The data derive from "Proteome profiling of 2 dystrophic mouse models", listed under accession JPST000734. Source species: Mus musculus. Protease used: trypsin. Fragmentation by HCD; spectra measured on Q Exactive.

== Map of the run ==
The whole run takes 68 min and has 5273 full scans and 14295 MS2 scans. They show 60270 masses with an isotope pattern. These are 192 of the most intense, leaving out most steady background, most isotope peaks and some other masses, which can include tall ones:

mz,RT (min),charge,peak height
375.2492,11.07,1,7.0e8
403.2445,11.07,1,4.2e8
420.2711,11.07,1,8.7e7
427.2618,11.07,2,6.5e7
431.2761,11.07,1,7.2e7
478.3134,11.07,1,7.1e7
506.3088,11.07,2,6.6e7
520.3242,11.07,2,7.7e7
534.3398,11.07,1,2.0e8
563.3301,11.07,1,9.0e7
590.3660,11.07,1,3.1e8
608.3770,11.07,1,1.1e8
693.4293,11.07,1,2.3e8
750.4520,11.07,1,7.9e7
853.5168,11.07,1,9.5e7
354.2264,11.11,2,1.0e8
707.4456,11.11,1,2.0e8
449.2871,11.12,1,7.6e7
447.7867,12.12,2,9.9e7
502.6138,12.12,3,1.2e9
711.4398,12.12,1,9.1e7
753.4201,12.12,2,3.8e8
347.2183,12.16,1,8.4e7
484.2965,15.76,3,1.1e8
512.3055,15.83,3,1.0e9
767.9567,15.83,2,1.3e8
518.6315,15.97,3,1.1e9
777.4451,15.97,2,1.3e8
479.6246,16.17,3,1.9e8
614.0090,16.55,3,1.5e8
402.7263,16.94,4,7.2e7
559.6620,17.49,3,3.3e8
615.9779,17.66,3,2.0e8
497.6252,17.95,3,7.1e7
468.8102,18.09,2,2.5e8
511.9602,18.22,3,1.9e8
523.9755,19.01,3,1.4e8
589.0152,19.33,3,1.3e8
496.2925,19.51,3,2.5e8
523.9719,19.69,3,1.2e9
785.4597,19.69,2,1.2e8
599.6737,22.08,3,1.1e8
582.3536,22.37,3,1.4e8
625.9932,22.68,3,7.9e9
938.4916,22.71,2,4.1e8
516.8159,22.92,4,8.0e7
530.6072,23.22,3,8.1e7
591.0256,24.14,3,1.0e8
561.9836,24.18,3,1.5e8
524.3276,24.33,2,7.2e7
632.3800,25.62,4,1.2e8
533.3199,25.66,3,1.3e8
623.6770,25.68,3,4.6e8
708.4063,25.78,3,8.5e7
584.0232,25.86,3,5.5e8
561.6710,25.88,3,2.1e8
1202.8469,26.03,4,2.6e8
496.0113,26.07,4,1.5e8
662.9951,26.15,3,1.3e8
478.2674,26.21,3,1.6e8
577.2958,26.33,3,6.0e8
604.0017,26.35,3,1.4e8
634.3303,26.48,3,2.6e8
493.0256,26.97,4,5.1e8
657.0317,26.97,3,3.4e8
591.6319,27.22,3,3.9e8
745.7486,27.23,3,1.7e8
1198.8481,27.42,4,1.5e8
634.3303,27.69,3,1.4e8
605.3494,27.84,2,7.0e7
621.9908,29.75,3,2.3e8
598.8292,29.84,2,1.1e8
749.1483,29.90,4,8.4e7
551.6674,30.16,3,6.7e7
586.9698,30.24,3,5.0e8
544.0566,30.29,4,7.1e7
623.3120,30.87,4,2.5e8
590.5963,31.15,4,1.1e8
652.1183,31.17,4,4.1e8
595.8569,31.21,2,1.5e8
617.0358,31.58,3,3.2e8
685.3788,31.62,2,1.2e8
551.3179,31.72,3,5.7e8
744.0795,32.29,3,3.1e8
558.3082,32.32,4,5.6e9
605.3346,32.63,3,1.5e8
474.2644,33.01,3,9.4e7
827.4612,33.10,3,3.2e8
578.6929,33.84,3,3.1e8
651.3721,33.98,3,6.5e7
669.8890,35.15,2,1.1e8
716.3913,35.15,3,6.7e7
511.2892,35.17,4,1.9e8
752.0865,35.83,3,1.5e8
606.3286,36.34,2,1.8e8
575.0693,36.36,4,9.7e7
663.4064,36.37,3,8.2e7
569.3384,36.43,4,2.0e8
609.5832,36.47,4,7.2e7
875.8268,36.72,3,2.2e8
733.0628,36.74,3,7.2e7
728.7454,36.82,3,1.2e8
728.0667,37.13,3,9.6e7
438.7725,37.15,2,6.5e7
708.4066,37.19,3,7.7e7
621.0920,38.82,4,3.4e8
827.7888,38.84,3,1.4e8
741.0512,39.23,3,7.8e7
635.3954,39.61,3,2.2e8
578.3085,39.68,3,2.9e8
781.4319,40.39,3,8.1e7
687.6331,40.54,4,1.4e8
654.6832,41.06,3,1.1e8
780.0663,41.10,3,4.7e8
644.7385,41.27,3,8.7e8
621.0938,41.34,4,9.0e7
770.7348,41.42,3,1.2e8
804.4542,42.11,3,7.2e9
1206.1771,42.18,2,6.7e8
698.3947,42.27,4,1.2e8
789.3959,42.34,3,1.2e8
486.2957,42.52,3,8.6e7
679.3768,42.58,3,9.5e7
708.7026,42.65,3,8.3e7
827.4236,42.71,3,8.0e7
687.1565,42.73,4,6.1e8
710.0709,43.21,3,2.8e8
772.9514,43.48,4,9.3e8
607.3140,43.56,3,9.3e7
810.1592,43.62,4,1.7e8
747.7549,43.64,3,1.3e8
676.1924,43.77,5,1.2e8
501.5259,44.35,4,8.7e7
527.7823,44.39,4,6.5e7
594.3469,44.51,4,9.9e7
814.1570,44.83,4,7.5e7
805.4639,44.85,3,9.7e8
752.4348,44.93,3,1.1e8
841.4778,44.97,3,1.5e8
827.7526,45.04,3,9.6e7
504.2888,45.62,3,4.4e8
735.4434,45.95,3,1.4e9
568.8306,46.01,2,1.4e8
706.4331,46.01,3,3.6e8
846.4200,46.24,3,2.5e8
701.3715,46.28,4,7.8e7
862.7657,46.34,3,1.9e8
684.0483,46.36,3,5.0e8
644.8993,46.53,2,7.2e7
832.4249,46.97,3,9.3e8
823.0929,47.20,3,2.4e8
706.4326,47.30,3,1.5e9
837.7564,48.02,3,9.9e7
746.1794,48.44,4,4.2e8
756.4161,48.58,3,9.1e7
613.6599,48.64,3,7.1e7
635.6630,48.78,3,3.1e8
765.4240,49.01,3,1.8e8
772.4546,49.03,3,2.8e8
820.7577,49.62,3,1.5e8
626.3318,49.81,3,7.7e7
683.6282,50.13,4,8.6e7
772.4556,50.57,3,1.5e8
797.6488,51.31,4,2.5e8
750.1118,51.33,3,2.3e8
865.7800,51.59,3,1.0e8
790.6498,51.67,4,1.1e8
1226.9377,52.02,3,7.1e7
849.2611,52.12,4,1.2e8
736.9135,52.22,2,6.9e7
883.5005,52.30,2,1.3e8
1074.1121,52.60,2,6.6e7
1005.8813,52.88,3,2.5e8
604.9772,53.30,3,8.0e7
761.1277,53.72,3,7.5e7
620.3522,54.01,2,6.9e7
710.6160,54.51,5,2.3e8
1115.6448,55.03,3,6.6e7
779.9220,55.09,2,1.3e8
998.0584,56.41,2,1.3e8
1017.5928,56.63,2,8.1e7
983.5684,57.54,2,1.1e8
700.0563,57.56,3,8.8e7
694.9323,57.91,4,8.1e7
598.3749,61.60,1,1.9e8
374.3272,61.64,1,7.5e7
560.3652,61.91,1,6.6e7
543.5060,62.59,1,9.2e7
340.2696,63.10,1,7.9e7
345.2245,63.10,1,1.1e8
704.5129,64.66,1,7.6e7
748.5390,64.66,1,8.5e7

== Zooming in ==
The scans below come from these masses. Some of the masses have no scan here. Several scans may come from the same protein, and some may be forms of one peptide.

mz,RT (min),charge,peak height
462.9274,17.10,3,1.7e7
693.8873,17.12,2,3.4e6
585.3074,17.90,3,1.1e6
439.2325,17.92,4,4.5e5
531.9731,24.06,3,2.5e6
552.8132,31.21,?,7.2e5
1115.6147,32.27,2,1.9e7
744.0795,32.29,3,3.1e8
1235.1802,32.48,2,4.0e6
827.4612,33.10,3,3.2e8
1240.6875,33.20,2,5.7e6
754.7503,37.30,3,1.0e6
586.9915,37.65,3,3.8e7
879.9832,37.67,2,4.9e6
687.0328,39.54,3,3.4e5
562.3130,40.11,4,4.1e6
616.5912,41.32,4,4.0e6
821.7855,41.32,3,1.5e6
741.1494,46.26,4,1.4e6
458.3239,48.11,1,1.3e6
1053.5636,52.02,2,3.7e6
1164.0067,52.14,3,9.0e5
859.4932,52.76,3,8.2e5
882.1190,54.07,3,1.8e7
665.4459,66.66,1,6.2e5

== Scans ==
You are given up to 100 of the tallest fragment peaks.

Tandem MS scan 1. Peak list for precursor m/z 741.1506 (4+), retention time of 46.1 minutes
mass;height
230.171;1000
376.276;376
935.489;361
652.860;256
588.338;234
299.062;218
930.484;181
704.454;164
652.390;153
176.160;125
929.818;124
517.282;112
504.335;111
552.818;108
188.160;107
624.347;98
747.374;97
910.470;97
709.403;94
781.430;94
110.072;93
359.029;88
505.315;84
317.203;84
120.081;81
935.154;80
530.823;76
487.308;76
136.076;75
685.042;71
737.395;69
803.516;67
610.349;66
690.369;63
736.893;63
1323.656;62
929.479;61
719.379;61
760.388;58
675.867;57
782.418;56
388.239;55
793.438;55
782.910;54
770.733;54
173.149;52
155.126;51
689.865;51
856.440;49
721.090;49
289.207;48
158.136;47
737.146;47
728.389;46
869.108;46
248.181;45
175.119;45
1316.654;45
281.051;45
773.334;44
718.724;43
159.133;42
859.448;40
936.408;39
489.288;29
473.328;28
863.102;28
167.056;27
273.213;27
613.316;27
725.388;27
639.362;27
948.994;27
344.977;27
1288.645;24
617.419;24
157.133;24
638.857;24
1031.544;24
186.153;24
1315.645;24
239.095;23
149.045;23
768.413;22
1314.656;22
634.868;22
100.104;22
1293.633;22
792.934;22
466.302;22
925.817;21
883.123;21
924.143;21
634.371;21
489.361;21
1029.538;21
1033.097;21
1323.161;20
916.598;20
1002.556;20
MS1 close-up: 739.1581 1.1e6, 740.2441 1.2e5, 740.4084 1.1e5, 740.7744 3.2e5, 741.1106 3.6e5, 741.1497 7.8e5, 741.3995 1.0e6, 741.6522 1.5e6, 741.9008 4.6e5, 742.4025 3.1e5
Ions assigned: -
Suggested sequence: no confident match

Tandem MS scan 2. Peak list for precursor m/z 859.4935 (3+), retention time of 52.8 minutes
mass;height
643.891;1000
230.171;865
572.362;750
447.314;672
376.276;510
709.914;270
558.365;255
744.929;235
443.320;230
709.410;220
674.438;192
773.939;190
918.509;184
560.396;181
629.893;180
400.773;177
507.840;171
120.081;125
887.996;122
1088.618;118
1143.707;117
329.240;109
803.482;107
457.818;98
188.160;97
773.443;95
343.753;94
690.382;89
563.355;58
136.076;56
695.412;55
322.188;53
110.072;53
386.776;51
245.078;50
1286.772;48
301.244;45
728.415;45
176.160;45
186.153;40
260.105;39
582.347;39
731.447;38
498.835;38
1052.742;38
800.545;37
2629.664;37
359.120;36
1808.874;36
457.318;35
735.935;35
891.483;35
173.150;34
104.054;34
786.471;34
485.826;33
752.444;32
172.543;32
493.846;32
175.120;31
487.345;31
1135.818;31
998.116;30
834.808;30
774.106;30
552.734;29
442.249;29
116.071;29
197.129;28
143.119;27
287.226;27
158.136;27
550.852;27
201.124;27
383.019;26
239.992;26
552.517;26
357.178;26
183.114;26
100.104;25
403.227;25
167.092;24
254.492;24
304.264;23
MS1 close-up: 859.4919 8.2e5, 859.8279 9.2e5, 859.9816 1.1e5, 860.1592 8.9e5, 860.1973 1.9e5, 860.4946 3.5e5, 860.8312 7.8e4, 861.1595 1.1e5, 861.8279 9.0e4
Ions assigned: b7++ at 643.891, tag ion at 230.171, b6++ at 572.362, y2+ at 447.314, y1+ at 376.276, b8++ 13C at 709.914, b9++ at 744.929, b8++ at 709.410, y4+ at 674.438, y6+ at 918.509, y3+ at 560.396, b3++ at 400.773, b5++ at 507.840, y8+ at 1088.618, b6+ at 1143.707, b1+ at 329.240, y5+ at 803.482, b10++ at 773.443, b2++ at 343.753, b6-H2O++ at 563.355, int DE at 245.078, b7+ at 1286.772, a1+ at 301.244, int MAG at 260.105, b5-H2O++ at 498.835, b3+ at 800.545, int DEN at 359.120, b4++ at 457.318, M immonium at 104.054, int ENI at 357.178
Suggested sequence: [TMT6plex]-VK[TMT6plex]NLTEE[Methyl]MAGLDENIAK[TMT6plex]
Match confidence: 0.90
From: Myosin-4 (Myh4, Q5SX39) (or a close relative)

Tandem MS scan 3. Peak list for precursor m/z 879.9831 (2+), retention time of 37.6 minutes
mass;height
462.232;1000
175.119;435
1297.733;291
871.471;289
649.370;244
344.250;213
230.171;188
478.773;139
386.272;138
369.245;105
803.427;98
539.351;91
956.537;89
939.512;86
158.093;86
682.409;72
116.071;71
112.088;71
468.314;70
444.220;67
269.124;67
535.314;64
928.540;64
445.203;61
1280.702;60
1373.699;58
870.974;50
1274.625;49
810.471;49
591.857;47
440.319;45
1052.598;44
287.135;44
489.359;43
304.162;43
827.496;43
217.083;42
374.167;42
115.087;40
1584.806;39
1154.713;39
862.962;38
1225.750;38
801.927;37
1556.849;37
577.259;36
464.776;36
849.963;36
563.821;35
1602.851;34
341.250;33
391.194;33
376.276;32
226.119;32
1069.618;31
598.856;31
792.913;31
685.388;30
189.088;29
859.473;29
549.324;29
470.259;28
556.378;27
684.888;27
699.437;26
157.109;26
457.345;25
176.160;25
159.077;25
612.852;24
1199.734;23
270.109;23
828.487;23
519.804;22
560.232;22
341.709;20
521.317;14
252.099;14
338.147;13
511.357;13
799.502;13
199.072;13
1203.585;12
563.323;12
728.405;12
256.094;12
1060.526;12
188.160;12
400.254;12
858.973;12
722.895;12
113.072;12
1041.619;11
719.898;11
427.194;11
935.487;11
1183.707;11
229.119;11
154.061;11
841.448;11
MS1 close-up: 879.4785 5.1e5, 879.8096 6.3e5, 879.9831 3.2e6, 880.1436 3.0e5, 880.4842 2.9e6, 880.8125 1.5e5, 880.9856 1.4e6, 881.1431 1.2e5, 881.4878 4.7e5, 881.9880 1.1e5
Ions assigned: y4+ at 462.232, y1+ at 175.119, b9+ at 1297.733, p-NH3++ at 871.471, b9++ at 649.370, tag ion at 230.171, b6++ at 478.773, b1+ at 386.272, y7+ at 803.427, b3-NH3+ at 539.351, b6+ at 956.537, b6-NH3+ at 939.512, y1-NH3+ at 158.093, b4-NH3+ at 682.409, R-NH3 immonium at 112.088, b2-NH3+ at 468.314, y4-H2O+ at 444.220, b7++ at 535.314, a6+ at 928.540, y4-NH3+ at 445.203, b9-NH3+ at 1280.702, y12+ at 1373.699, p-H2O++ at 870.974, y11+ at 1274.625, b5-NH3+ at 810.471, b8++ at 591.857, b7-NH3+ at 1052.598, y2-NH3+ at 287.135, y2+ at 304.162, b5+ at 827.496, int SE at 217.083, y3-NH3+ at 374.167, y5+ at 577.259, y3+ at 391.194, b7+ at 1069.618, b10++ 13C at 685.388, int SE-CO at 189.088, b6-NH3++ at 470.259, b3+ at 556.378, b10++ at 684.888, b4+ at 699.437, y1-H2O+ at 157.109, a2+ at 457.345, int AS at 159.077, y5-NH3+ at 560.232, a5+ at 799.502, int SE-H2O at 199.072, y10+ at 1203.585, b11++ at 728.405, y9+ at 1060.526, b11-NH3++ at 719.898, int LD at 229.119
Suggested sequence: [TMT6plex]-RVAE[Methyl]QELLDASER
Match confidence: 0.90
From: Myosin-4 (Myh4, Q5SX39)

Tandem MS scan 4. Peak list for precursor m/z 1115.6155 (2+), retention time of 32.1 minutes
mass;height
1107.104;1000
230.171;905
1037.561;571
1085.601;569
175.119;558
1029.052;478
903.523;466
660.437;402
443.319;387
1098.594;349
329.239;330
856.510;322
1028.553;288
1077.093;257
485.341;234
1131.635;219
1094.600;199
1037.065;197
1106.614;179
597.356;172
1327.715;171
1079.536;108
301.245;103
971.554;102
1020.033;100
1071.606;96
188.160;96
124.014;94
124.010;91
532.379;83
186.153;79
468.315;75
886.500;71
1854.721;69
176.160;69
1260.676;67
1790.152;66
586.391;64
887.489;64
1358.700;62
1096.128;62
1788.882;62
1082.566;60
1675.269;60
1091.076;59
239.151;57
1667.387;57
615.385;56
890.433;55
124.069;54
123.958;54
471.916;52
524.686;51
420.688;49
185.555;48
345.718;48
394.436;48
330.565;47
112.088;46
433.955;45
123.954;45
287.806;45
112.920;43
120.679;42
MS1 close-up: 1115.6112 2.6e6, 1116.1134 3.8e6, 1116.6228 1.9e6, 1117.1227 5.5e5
Ions assigned: p-NH3++ at 1107.104, tag ion at 230.171, y1+ at 175.119, b13++ 13C at 1029.052, y5+ at 903.523, y3+ at 660.437, b1+ at 329.239, b5+ at 856.510, b13++ at 1028.553, b2+ at 485.341, y7+ at 1131.635, p-H2O++ at 1106.614, b3-NH3+ at 597.356, b9+ at 1327.715, a1+ at 301.245, y2+ at 532.379, b2-NH3+ at 468.315, y5-NH3+ at 886.500, y8+ at 1260.676, a3+ at 586.391, b7-NH3+ at 1082.566, R-NH3 immonium at 112.088
Suggested sequence: [TMT6plex]-VRELENEVENEQK[TMT6plex]R
Match confidence: 0.99
From: Myosin-4 (Myh4, Q5SX39)

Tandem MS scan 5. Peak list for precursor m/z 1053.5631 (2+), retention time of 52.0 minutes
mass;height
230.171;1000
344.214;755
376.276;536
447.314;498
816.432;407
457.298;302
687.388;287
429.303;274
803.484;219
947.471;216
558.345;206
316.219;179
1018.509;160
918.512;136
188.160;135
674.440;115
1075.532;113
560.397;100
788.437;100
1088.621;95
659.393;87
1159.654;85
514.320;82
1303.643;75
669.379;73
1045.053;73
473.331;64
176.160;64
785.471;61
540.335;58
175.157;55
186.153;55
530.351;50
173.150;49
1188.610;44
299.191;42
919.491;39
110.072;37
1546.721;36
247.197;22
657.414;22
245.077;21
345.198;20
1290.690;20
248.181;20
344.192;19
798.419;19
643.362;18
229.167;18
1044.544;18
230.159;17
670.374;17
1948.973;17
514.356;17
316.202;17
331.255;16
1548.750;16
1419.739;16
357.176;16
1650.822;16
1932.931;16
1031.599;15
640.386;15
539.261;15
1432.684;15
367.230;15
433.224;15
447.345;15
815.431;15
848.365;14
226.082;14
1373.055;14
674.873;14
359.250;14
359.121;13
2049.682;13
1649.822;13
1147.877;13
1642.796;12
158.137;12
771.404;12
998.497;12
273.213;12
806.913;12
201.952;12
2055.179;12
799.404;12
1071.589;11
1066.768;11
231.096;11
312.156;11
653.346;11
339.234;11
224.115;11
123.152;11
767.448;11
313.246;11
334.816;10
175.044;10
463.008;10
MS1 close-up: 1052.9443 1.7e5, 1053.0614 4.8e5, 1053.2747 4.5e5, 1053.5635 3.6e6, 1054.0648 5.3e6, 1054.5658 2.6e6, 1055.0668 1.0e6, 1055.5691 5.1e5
Against scan 2, the neutral mass is about 470.35 Da lighter. Shared peaks include that scan's y1+, y2+, y3+, y4+, y5+, y6+ and y8+. Shifted by that mass: scan 2's b7+ to 816.432 (b5+ here).
Ions assigned: tag ion at 230.171, b1+ at 344.214, y1+ at 376.276, y2+ at 447.314, b5+ at 816.432, b2+ at 457.298, b4+ at 687.388, a2+ at 429.303, y5+ at 803.484, b6+ at 947.471, b3+ at 558.345, a1+ at 316.219, b7+ at 1018.509, y6+ at 918.512, y4+ at 674.440, b8+ at 1075.532, y3+ at 560.397, a5+ at 788.437, y8+ at 1088.621, a4+ at 659.393, y9+ at 1159.654, b10+ at 1303.643, b4-H2O+ at 669.379, p-NH3++ at 1045.053, y5-H2O+ at 785.471, b3-H2O+ at 540.335, a3+ at 530.351, b9+ at 1188.610, b12+ at 1546.721, y4-NH3+ at 657.414, int DE at 245.077, y10+ at 1290.690, b5-H2O+ at 798.419, y11+ at 1419.739, int ENI at 357.176, y13+ 13C at 1650.822, y7+ at 1031.599, b11+ at 1432.684, y1-NH3+ at 359.250, int DEN at 359.121, y13+ at 1649.822, b13-NH3+ at 1642.796, b5-NH3+ at 799.404, y8-NH3+ at 1071.589, int TE at 231.096
Suggested sequence: [TMT6plex]-NLTEEMAGLDENIAK[TMT6plex]
Match confidence: 0.99
From: Myosin-4 (Myh4, Q5SX39) (or a close relative)

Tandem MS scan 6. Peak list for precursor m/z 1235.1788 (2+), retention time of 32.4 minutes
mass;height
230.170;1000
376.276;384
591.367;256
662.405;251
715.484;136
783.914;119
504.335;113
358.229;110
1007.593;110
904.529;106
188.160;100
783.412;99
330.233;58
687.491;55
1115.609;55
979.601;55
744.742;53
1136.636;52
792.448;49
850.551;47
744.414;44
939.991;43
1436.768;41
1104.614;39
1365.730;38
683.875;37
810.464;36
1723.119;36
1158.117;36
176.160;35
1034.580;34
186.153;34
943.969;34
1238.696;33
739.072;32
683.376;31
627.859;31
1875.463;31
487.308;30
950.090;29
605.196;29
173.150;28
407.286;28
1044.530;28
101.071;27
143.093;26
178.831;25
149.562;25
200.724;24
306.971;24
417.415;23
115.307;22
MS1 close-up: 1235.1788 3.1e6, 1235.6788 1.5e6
Ions assigned: tag ion at 230.170, y1+ at 376.276, y3+ at 591.367, y4+ at 662.405, b2+ at 715.484, b9++ 13C at 783.914, y2+ at 504.335, b1+ at 358.229, b4+ at 1007.593, y6+ at 904.529, b9++ at 783.412, a1+ at 330.233, a2+ at 687.491, a4+ at 979.601, b5+ at 1136.636, a3+ at 850.551, b12++ at 939.991, b8+ at 1436.768, y8+ at 1104.614, b7+ at 1365.730, b7++ 13C at 683.875, b7++ at 683.376, y2-NH3+ at 487.308, Q immonium at 101.071
Suggested sequence: [TMT6plex]-QK[TMT6plex]YEETQAELEASQK[TMT6plex]
Match confidence: 0.99
From: Myosin-4 (Myh4, Q5SX39)

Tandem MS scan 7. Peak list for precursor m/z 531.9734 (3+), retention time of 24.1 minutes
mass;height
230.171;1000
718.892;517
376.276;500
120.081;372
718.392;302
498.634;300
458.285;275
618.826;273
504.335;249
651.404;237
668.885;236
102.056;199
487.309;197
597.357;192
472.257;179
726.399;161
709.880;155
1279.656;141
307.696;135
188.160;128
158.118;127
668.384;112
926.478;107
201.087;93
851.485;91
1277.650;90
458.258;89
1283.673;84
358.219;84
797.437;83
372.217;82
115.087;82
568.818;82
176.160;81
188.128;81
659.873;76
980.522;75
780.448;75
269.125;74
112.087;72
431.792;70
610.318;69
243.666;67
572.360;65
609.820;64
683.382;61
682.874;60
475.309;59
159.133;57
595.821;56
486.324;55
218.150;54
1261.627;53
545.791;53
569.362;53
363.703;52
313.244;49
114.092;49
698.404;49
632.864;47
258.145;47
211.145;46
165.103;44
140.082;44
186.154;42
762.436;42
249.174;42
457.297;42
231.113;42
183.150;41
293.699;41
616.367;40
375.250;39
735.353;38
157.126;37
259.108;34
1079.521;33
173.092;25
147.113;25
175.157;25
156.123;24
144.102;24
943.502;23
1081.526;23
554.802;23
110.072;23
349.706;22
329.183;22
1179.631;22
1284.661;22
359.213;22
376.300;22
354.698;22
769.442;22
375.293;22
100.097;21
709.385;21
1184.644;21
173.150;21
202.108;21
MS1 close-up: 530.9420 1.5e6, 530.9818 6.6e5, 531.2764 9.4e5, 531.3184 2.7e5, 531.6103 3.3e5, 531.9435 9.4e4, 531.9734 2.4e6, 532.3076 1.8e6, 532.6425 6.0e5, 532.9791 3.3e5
Ions assigned: tag ion at 230.171, y1+ at 376.276, F immonium at 120.081, b1+ at 458.285, y2+ at 504.335, y3+ at 651.404, E immonium at 102.056, y2-NH3+ at 487.309, b2-NH3+ at 597.357, b5++ at 472.257, b3-NH3+ at 726.399, b2++ at 307.696, b5-NH3+ at 926.478, y5+ at 851.485, b4-NH3+ at 797.437, b3++ at 372.217, y7++ at 568.818, y6+ at 980.522, y4+ at 780.448, R-NH3 immonium at 112.087, b7++ 13C at 610.318, b7++ at 609.820, y2-H2O+ at 486.324, b6++ at 545.791, b3-NH3++ at 363.703, y4-H2O+ at 762.436, b5+ at 943.502
Suggested sequence: [TMT6plex]-K[Succinyl]REAEFQK[TMT6plex]
Match confidence: 0.90
From: Myosin-4 (Myh4, Q5SX39) (or a close relative)

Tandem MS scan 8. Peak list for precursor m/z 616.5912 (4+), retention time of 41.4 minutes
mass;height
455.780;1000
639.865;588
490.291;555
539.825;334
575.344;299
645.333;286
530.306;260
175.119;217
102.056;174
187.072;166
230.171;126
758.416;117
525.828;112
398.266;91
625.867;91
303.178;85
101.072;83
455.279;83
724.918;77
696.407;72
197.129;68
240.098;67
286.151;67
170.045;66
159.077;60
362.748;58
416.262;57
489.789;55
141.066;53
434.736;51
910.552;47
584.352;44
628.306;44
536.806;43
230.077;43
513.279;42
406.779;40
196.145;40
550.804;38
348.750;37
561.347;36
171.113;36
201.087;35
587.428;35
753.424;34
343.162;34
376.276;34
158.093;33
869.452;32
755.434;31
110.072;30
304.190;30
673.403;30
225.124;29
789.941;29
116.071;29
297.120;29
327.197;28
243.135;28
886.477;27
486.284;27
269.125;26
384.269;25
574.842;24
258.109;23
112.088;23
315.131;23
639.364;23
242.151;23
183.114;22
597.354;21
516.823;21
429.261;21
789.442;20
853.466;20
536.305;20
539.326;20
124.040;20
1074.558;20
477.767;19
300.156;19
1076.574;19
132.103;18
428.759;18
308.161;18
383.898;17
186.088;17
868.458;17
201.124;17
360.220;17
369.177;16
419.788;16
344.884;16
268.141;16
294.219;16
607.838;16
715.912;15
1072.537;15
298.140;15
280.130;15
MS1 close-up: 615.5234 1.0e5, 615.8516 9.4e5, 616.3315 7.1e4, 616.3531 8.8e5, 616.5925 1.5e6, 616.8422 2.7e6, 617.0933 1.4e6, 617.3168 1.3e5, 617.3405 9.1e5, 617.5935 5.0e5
Ions assigned: b4++ at 455.780, b8++ at 639.865, b5++ at 490.291, b6++ at 539.825, b7++ at 575.344, y5+ at 645.333, y4+ at 530.306, y1+ at 175.119, E immonium at 102.056, int AD at 187.072, tag ion at 230.171, y6+ at 758.416, b3++ at 398.266, y2+ at 303.178, Q immonium at 101.072, b10++ at 724.918, b9++ at 696.407, int EQ-H2O at 240.098, y2-NH3+ at 286.151, int AD-CO at 159.077, b2++ at 362.748, y3+ at 416.262, y7-H2O++ at 434.736, b4+ at 910.552, y5-NH3+ at 628.306, int DN at 230.077, y4-NH3+ at 513.279, int VA at 171.113, int AE at 201.087, b1+ at 587.428, int IDN at 343.162, y1-NH3+ at 158.093, y7-NH3+ at 869.452, H immonium at 110.072, b4+++ at 304.190, int EL-H2O at 225.124, b11++ 13C at 789.941, int GEQ-H2O at 297.120, b5+++ at 327.197, int EL at 243.135, y7+ at 886.477, int EQ at 258.109, R-NH3 immonium at 112.088, int GEQ at 315.131, int QI at 242.151, b11++ at 789.442, b12++ at 853.466, int VAE at 300.156, b7+++ at 383.898, y7-H2O+ at 868.458, b6+++ at 360.220, int S[Dehydrated]VAE at 369.177, b1++ at 294.219, b10-H2O++ at 715.912, y9+ at 1072.537
Suggested sequence: [TMT6plex]-K[TMT6plex]HADS[Dehydrated]VAELGEQIDNLQR
Match confidence: 0.90
From: Myosin-4 (Myh4, Q5SX39) (or a close relative)

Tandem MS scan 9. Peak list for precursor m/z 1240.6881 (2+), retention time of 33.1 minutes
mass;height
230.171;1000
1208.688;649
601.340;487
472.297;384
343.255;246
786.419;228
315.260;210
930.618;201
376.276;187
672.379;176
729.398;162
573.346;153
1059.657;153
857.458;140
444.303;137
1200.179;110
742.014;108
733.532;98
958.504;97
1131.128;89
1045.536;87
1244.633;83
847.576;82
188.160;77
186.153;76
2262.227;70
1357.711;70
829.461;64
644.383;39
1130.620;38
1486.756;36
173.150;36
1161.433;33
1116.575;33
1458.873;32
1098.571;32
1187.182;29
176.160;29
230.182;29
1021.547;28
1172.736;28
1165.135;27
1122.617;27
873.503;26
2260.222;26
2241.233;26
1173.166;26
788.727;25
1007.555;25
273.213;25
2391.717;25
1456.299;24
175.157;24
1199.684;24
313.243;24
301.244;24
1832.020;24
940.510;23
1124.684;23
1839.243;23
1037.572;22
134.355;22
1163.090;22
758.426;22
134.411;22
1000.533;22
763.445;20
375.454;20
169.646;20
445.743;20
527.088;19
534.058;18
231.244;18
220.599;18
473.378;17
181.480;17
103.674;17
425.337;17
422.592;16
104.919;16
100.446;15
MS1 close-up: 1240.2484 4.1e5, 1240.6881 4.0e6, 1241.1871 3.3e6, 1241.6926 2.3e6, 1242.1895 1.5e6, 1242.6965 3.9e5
Ions assigned: tag ion at 230.171, p-CH4SO++ at 1208.688, b3+ at 601.340, b2+ at 472.297, b1+ at 343.255, b6+ at 786.419, a1+ at 315.260, y4-CH4SO+ at 930.618, y1+ at 376.276, b4+ at 672.379, b5+ at 729.398, a3+ at 573.346, y5-CH4SO+ at 1059.657, b7+ at 857.458, a2+ at 444.303, y2+ at 733.532, b8+ at 958.504, b9+ at 1045.536, b11+ at 1244.633, y3+ at 847.576, b12+ at 1357.711, a7+ at 829.461, a4+ at 644.383, b13+ at 1486.756, b10+ at 1116.575, y9-CH4SO+ at 1458.873, b10-H2O+ at 1098.571, y6-CH4SO+ at 1172.736, a6+ at 758.426
Suggested sequence: [TMT6plex]-LEEAGGATSAQIEM[Oxidation]NK[TMT6plex]K[TMT6plex]
Match confidence: 0.99
From: Myosin-4 (Myh4, Q5SX39) (or a close relative)

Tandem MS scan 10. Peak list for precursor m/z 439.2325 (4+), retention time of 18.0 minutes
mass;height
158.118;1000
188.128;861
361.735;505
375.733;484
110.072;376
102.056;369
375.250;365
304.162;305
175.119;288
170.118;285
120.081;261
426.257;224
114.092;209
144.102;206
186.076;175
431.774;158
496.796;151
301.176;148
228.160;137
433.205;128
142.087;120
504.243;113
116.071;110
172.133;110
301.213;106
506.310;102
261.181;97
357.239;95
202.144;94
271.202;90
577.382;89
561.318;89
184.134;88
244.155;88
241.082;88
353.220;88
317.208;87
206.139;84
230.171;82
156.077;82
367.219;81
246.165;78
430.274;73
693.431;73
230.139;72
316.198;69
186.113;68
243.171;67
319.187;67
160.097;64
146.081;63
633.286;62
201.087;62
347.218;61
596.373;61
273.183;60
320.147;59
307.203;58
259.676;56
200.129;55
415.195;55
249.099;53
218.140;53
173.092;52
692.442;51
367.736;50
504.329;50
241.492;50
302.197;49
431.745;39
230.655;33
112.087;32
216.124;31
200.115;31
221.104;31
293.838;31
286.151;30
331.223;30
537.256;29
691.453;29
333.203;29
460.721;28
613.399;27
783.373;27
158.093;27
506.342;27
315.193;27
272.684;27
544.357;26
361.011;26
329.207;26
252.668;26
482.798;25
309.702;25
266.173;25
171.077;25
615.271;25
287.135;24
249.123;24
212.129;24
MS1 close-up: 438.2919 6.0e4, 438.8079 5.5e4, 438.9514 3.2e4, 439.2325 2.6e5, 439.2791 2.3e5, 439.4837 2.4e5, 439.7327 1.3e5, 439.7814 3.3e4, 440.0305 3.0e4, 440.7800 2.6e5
Ions assigned: b4++ at 375.733, H immonium at 110.072, E immonium at 102.056, y2+ at 304.162, y1+ at 175.119, b6++ at 496.796, y3+ at 433.205, y4+ at 504.243, b7++ at 561.318, tag ion at 230.171, b4-NH3++ at 367.219, b2++ at 243.171, y5+ at 633.286, b3-NH3+ at 596.373, b3++ at 307.203, y3-H2O+ at 415.195, b5-NH3++ at 431.745, R-NH3 immonium at 112.087, b5+++ at 293.838, y2-H2O+ at 286.151, b3+ at 613.399, y1-NH3+ at 158.093, y5-H2O+ at 615.271, y2-NH3+ at 287.135
Suggested sequence: [TMT6plex]-RVQHELEEAEER
Match confidence: 0.99
From: a variant or close relative of Myosin-4 (Myh4, Q5SX39)

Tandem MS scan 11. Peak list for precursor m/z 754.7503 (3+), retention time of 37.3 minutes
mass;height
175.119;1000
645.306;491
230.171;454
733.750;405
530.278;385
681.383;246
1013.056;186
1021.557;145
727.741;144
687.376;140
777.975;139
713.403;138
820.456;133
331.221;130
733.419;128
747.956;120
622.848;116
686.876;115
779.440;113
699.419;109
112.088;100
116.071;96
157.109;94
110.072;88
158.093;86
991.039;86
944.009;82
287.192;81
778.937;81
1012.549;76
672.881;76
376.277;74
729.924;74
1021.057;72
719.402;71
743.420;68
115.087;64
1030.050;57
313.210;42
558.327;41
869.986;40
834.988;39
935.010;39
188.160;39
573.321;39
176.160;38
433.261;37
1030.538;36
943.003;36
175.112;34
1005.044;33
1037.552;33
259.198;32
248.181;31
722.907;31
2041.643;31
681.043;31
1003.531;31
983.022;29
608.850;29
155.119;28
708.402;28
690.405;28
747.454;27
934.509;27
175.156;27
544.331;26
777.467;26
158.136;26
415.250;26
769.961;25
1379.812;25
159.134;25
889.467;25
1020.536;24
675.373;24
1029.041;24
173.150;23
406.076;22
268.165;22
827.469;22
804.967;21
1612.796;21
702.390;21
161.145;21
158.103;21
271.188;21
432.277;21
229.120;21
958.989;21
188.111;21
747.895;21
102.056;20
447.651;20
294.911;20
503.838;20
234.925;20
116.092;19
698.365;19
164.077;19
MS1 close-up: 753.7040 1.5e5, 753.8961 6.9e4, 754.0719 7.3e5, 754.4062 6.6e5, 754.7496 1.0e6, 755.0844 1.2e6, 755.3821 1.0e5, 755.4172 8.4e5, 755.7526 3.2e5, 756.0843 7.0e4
Ions assigned: y1+ at 175.119, b4+ at 645.306, tag ion at 230.171, b3+ at 530.278, b8++ 13C at 687.376, y6-CH4SO+ at 713.403, y2+ at 331.221, p-CH4SO+++ at 733.419, b7++ at 622.848, b8++ at 686.876, b10++ 13C at 779.440, R-NH3 immonium at 112.088, y1-H2O+ at 157.109, y1-NH3+ at 158.093, b1+ at 287.192, b10++ at 778.937, b9++ at 743.420, y2-H2O+ at 313.210, b6++ at 558.327, a1+ at 259.198, b2+ at 415.250, E immonium at 102.056
Suggested sequence: [TMT6plex]-GQDDLK[TMT6plex]EQLAM[Oxidation]VERR
Match confidence: 0.99
From: Myosin-4 (Myh4, Q5SX39)

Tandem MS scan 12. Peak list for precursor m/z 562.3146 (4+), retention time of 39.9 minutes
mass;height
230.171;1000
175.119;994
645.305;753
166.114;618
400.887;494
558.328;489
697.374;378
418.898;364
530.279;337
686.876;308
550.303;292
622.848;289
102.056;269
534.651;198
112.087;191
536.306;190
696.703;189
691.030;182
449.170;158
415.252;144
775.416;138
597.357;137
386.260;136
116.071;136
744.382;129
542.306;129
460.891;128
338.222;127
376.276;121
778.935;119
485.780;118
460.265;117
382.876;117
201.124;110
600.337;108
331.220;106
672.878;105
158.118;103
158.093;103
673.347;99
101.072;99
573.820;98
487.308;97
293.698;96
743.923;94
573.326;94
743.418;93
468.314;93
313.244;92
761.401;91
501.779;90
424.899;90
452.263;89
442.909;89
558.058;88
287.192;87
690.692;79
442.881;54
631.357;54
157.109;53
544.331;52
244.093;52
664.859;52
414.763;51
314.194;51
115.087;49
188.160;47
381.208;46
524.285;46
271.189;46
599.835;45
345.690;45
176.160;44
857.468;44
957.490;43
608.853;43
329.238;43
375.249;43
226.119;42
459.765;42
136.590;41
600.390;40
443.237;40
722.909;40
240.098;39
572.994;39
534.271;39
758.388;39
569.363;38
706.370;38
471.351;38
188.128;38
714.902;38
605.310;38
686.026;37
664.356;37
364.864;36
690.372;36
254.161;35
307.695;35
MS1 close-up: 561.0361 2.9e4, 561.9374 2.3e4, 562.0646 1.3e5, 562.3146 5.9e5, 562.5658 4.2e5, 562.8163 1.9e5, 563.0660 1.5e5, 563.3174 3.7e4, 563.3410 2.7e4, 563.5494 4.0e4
Against scan 11, the neutral mass is about 16.00 Da lighter. Shared peaks include that scan's b4+, b6++, b7++, b8++, b9++, b10++, y1+ and y2+.
Ions assigned: tag ion at 230.171, y1+ at 175.119, b4+ at 645.305, y2++ at 166.114, b6++ at 558.328, b3+ at 530.279, b8++ at 686.876, b7++ at 622.848, E immonium at 102.056, y11+++ at 534.651, R-NH3 immonium at 112.087, b2+ at 415.252, y6-NH3+ at 744.382, y4-NH3+ at 542.306, b10++ at 778.935, y3+ at 460.265, y2+ at 331.220, y1-NH3+ at 158.093, y5-NH3+ at 673.347, Q immonium at 101.072, int K[TMT6plex]E at 487.308, b9++ 13C at 743.923, b9++ at 743.418, y6+ at 761.401, y8++ at 501.779, p-NH3++++ at 558.058, b1+ at 287.192, y1-H2O+ at 157.109, int QD at 244.093, y2-NH3+ at 314.194, y6++ at 381.208, y5++ at 345.690, y7-NH3+ at 857.468, int LK[TMT6plex]E at 600.390, y3-NH3+ at 443.237, y12+++ at 572.994, b5+ at 758.388, int LK[TMT6plex] at 471.351, y5+ at 690.372
Suggested sequence: [TMT6plex]-GQDDLK[TMT6plex]EQLAMVERR
Match confidence: 0.99
From: Myosin-4 (Myh4, Q5SX39)

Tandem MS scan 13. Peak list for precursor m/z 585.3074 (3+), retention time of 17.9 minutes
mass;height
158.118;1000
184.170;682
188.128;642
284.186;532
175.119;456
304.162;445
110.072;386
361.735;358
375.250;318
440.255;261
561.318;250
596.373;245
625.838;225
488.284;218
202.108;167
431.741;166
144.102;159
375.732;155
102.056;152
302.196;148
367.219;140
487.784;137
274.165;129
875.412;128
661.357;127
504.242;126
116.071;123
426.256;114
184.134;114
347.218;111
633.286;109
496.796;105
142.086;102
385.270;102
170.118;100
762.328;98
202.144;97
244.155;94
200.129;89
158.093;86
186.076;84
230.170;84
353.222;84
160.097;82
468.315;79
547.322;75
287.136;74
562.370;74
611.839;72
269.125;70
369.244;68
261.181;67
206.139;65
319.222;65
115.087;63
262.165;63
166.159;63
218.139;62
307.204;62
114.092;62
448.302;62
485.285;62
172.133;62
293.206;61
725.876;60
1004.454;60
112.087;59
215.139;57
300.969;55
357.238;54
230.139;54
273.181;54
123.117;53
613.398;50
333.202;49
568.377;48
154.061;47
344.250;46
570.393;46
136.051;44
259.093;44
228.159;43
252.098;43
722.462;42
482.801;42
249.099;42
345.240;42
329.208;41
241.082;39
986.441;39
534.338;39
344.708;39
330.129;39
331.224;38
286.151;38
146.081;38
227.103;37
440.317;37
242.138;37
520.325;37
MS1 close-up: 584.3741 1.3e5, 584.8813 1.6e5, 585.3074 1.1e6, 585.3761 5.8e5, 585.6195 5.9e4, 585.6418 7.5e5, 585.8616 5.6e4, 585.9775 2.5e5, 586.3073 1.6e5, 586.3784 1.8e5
The same neutral mass as scan 10, in a different charge state and at about the same time. The peaks in common include that scan's b3++, b4++, b6++, b7++, y1+, y2+, y4+ and y5+.
Ions assigned: y1+ at 175.119, y2+ at 304.162, H immonium at 110.072, b5++ at 440.255, b7++ at 561.318, b3-NH3+ at 596.373, b8++ at 625.838, b6-NH3++ at 488.284, b5-NH3++ at 431.741, b4++ at 375.732, E immonium at 102.056, b4-NH3++ at 367.219, y7+ at 875.412, b9++ at 661.357, y4+ at 504.242, y5+ at 633.286, b6++ at 496.796, y6+ at 762.328, y1-NH3+ at 158.093, tag ion at 230.170, b2-NH3+ at 468.315, y2-NH3+ at 287.136, b3++ at 307.204, b10++ at 725.876, y8+ at 1004.454, R-NH3 immonium at 112.087, b3+ at 613.398, y8-H2O+ at 986.441, int EEA at 330.129, y2-H2O+ at 286.151
Suggested sequence: [TMT6plex]-RVQHELEEAEER
Match confidence: 0.99
From: a variant or close relative of Myosin-4 (Myh4, Q5SX39)

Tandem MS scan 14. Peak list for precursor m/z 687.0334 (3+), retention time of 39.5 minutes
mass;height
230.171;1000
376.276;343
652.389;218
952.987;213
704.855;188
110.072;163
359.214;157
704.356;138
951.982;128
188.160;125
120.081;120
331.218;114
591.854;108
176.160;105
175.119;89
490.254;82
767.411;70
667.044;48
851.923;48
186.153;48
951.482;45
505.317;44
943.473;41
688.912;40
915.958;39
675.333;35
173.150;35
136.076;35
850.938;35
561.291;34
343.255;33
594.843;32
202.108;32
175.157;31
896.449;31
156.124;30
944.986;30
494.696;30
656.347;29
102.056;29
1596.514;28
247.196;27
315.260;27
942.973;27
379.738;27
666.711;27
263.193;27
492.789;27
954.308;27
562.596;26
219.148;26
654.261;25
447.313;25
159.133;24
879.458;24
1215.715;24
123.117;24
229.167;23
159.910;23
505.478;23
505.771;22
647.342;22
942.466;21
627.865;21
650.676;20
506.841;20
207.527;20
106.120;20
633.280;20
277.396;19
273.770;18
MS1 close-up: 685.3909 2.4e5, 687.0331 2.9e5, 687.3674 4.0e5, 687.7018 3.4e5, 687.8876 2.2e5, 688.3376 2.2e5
Ions assigned: tag ion at 230.171, y1+ at 376.276, y3+ at 652.389, b8++ 13C at 704.855, b1+ at 359.214, b8++ at 704.356, F immonium at 120.081, a1+ at 331.218, b2+ at 490.254, y4+ at 767.411, y2+ at 505.317, b4+ at 675.333, y10++ at 850.938, b3+ at 561.291, y5+ at 896.449, E immonium at 102.056, a4+ at 647.342
Suggested sequence: [TMT6plex]-EMANMK[TMT6plex]EDFEK[TMT6plex]
Match confidence: 0.99
From: Myosin-4 (Myh4, Q5SX39)

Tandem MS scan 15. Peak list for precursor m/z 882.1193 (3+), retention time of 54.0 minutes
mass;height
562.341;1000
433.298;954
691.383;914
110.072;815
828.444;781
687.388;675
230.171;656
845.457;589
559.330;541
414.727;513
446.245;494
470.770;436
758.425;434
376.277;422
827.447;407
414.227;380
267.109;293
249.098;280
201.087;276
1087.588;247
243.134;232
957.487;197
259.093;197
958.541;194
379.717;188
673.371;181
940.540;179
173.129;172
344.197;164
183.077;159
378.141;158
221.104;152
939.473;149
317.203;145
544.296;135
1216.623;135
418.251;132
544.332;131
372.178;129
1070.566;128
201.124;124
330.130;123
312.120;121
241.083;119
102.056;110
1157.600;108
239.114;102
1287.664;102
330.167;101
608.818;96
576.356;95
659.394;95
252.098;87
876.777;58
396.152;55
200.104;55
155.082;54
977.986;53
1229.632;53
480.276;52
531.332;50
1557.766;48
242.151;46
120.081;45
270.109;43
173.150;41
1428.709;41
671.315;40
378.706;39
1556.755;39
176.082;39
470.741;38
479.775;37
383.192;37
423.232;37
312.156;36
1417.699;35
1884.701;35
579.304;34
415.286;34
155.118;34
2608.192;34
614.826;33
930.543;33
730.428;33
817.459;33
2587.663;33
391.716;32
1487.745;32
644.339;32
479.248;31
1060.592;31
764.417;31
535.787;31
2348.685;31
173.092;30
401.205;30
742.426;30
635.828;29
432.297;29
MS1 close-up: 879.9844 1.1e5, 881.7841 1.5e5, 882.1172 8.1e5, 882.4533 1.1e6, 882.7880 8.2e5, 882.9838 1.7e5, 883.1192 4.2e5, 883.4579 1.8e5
Ions assigned: y3+ at 562.341, y2+ at 433.298, y4+ at 691.383, H immonium at 110.072, y5+ at 828.444, b4+ at 687.388, tag ion at 230.171, b6+ at 845.457, b3+ at 559.330, y5++ at 414.727, b2+ at 446.245, b5+ at 758.425, y1+ at 376.277, b6-H2O+ at 827.447, int EH at 267.109, int EH-H2O at 249.098, int EA at 201.087, b8+ at 1087.588, int EL at 243.134, y6+ at 957.487, int EE at 259.093, b7+ at 958.541, y4-H2O+ at 673.371, b7-H2O+ at 940.540, int SL-CO at 173.129, int EA-H2O at 183.077, int EHE-H2O at 378.141, y6-H2O+ at 939.473, b1+ at 317.203, b9+ at 1216.623, a2+ at 418.251, y3-H2O+ at 544.332, int LEE at 372.178, y7+ at 1070.566, int SL at 201.124, int EEA at 330.130, int EEA-H2O at 312.120, int EE-H2O at 241.083, E immonium at 102.056, y8+ at 1157.600, int EH-CO at 239.114, b10+ at 1287.664, int SLE at 330.167, a4+ at 659.394, int EHE at 396.152, int QA at 200.104, a3+ at 531.332, y12+ at 1557.766, int LQ at 242.151, y11+ at 1428.709, b13-H2O+ at 1556.755, int SLE-H2O at 312.156, y8++ at 579.304, y2-H2O+ at 415.286, y9++ at 614.826, a7+ at 930.543, a5+ at 730.428, a6+ at 817.459, b12+ at 1487.745, y6++ at 479.248, y7++ at 535.787, int EA-CO at 173.092, int ASLE at 401.205
Suggested sequence: [TMT6plex]-SELQASLEEAEASLEHEEGK[TMT6plex]
Match confidence: 0.99
From: Myosin-4 (Myh4, Q5SX39)

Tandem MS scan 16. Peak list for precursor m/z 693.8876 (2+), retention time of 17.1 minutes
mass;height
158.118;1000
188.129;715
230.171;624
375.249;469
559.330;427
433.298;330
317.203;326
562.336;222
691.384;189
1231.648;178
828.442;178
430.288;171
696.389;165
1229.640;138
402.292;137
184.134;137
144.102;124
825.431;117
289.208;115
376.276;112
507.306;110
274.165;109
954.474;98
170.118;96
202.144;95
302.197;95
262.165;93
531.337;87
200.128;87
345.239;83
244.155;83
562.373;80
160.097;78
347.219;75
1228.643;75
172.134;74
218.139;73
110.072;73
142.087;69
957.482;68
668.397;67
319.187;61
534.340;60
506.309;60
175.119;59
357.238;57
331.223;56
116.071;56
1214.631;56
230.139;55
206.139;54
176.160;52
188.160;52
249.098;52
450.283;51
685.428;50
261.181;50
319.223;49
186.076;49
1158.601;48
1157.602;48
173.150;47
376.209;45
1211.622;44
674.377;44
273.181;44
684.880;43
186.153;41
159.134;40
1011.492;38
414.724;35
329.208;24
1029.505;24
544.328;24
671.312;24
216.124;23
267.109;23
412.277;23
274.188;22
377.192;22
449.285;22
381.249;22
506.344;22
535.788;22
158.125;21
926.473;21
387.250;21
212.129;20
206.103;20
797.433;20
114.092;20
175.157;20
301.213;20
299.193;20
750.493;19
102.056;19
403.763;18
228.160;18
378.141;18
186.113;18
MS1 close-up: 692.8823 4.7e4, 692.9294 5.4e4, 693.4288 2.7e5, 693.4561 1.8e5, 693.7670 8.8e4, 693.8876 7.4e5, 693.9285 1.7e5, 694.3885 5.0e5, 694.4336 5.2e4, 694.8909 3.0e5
Compared with scan 15, the neutral mass is about 1257.58 Da lighter. The peaks in common include that scan's y1+, y2+, y3+, y4+, y5+, y5++, y6+ and y7++.
Ions assigned: tag ion at 230.171, b3+ at 559.330, y2+ at 433.298, b1+ at 317.203, y3+ at 562.336, y4+ at 691.384, y5+ at 828.442, b2+ at 430.288, b4+ at 696.389, a2+ at 402.292, b5+ at 825.431, a1+ at 289.208, y1+ at 376.276, b6+ at 954.474, a3+ at 531.337, H immonium at 110.072, y6+ at 957.482, a4+ at 668.397, p-H2O++ at 684.880, b7+ at 1011.492, y5++ at 414.724, y3-H2O+ at 544.328, b2-H2O+ at 412.277, y7++ at 535.788, a6+ at 926.473, a5+ at 797.433, E immonium at 102.056
Suggested sequence: [TMT6plex]-SLEHEEGK[TMT6plex]
Match confidence: 0.99
From: Myosin-4 (Myh4, Q5SX39) (or a close relative)

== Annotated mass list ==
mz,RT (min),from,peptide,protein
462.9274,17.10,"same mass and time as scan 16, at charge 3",[TMT6plex]-SLEHEEGK[TMT6plex],Myh4 (or a close relative)
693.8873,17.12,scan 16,[TMT6plex]-SLEHEEGK[TMT6plex],Myh4 (or a close relative)
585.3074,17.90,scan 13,[TMT6plex]-RVQHELEEAEER,a variant or close relative of Myh4
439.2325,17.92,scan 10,[TMT6plex]-RVQHELEEAEER,a variant or close relative of Myh4
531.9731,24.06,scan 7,[TMT6plex]-K[Succinyl]REAEFQK[TMT6plex],Myh4 (or a close relative)
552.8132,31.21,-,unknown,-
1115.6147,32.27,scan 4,[TMT6plex]-VRELENEVENEQK[TMT6plex]R,Myh4
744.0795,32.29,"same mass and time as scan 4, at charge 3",[TMT6plex]-VRELENEVENEQK[TMT6plex]R,Myh4
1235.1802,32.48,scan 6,[TMT6plex]-QK[TMT6plex]YEETQAELEASQK[TMT6plex],Myh4
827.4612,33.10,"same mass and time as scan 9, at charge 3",[TMT6plex]-LEEAGGATSAQIEM[Oxidation]NK[TMT6plex]K[TMT6plex],Myh4 (or a close relative)
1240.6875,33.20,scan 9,[TMT6plex]-LEEAGGATSAQIEM[Oxidation]NK[TMT6plex]K[TMT6plex],Myh4 (or a close relative)
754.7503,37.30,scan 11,[TMT6plex]-GQDDLK[TMT6plex]EQLAM[Oxidation]VERR,Myh4
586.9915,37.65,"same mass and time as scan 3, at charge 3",[TMT6plex]-RVAE[Methyl]QELLDASER,Myh4
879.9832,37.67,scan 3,[TMT6plex]-RVAE[Methyl]QELLDASER,Myh4
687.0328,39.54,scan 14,[TMT6plex]-EMANMK[TMT6plex]EDFEK[TMT6plex],Myh4
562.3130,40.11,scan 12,[TMT6plex]-GQDDLK[TMT6plex]EQLAMVERR,Myh4
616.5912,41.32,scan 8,[TMT6plex]-K[TMT6plex]HADS[Dehydrated]VAELGEQIDNLQR,Myh4 (or a close relative)
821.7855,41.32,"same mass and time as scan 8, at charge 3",[TMT6plex]-K[TMT6plex]HADS[Dehydrated]VAELGEQIDNLQR,Myh4 (or a close relative)
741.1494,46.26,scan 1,unknown,-
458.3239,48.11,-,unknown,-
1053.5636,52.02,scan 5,[TMT6plex]-NLTEEMAGLDENIAK[TMT6plex],Myh4 (or a close relative)
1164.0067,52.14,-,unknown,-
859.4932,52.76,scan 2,[TMT6plex]-VK[TMT6plex]NLTEE[Methyl]MAGLDENIAK[TMT6plex],Myh4 (or a close relative)
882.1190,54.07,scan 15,[TMT6plex]-SELQASLEEAEASLEHEEGK[TMT6plex],Myh4
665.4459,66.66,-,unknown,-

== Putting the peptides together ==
- Scans 2, 3, 4, 5, 6, 7, 8, 9, 10, 11, 12, 13, 14, 15 and 16: 13 peptides of Myosin-4 (Myh4, Q5SX39) or of its close relatives.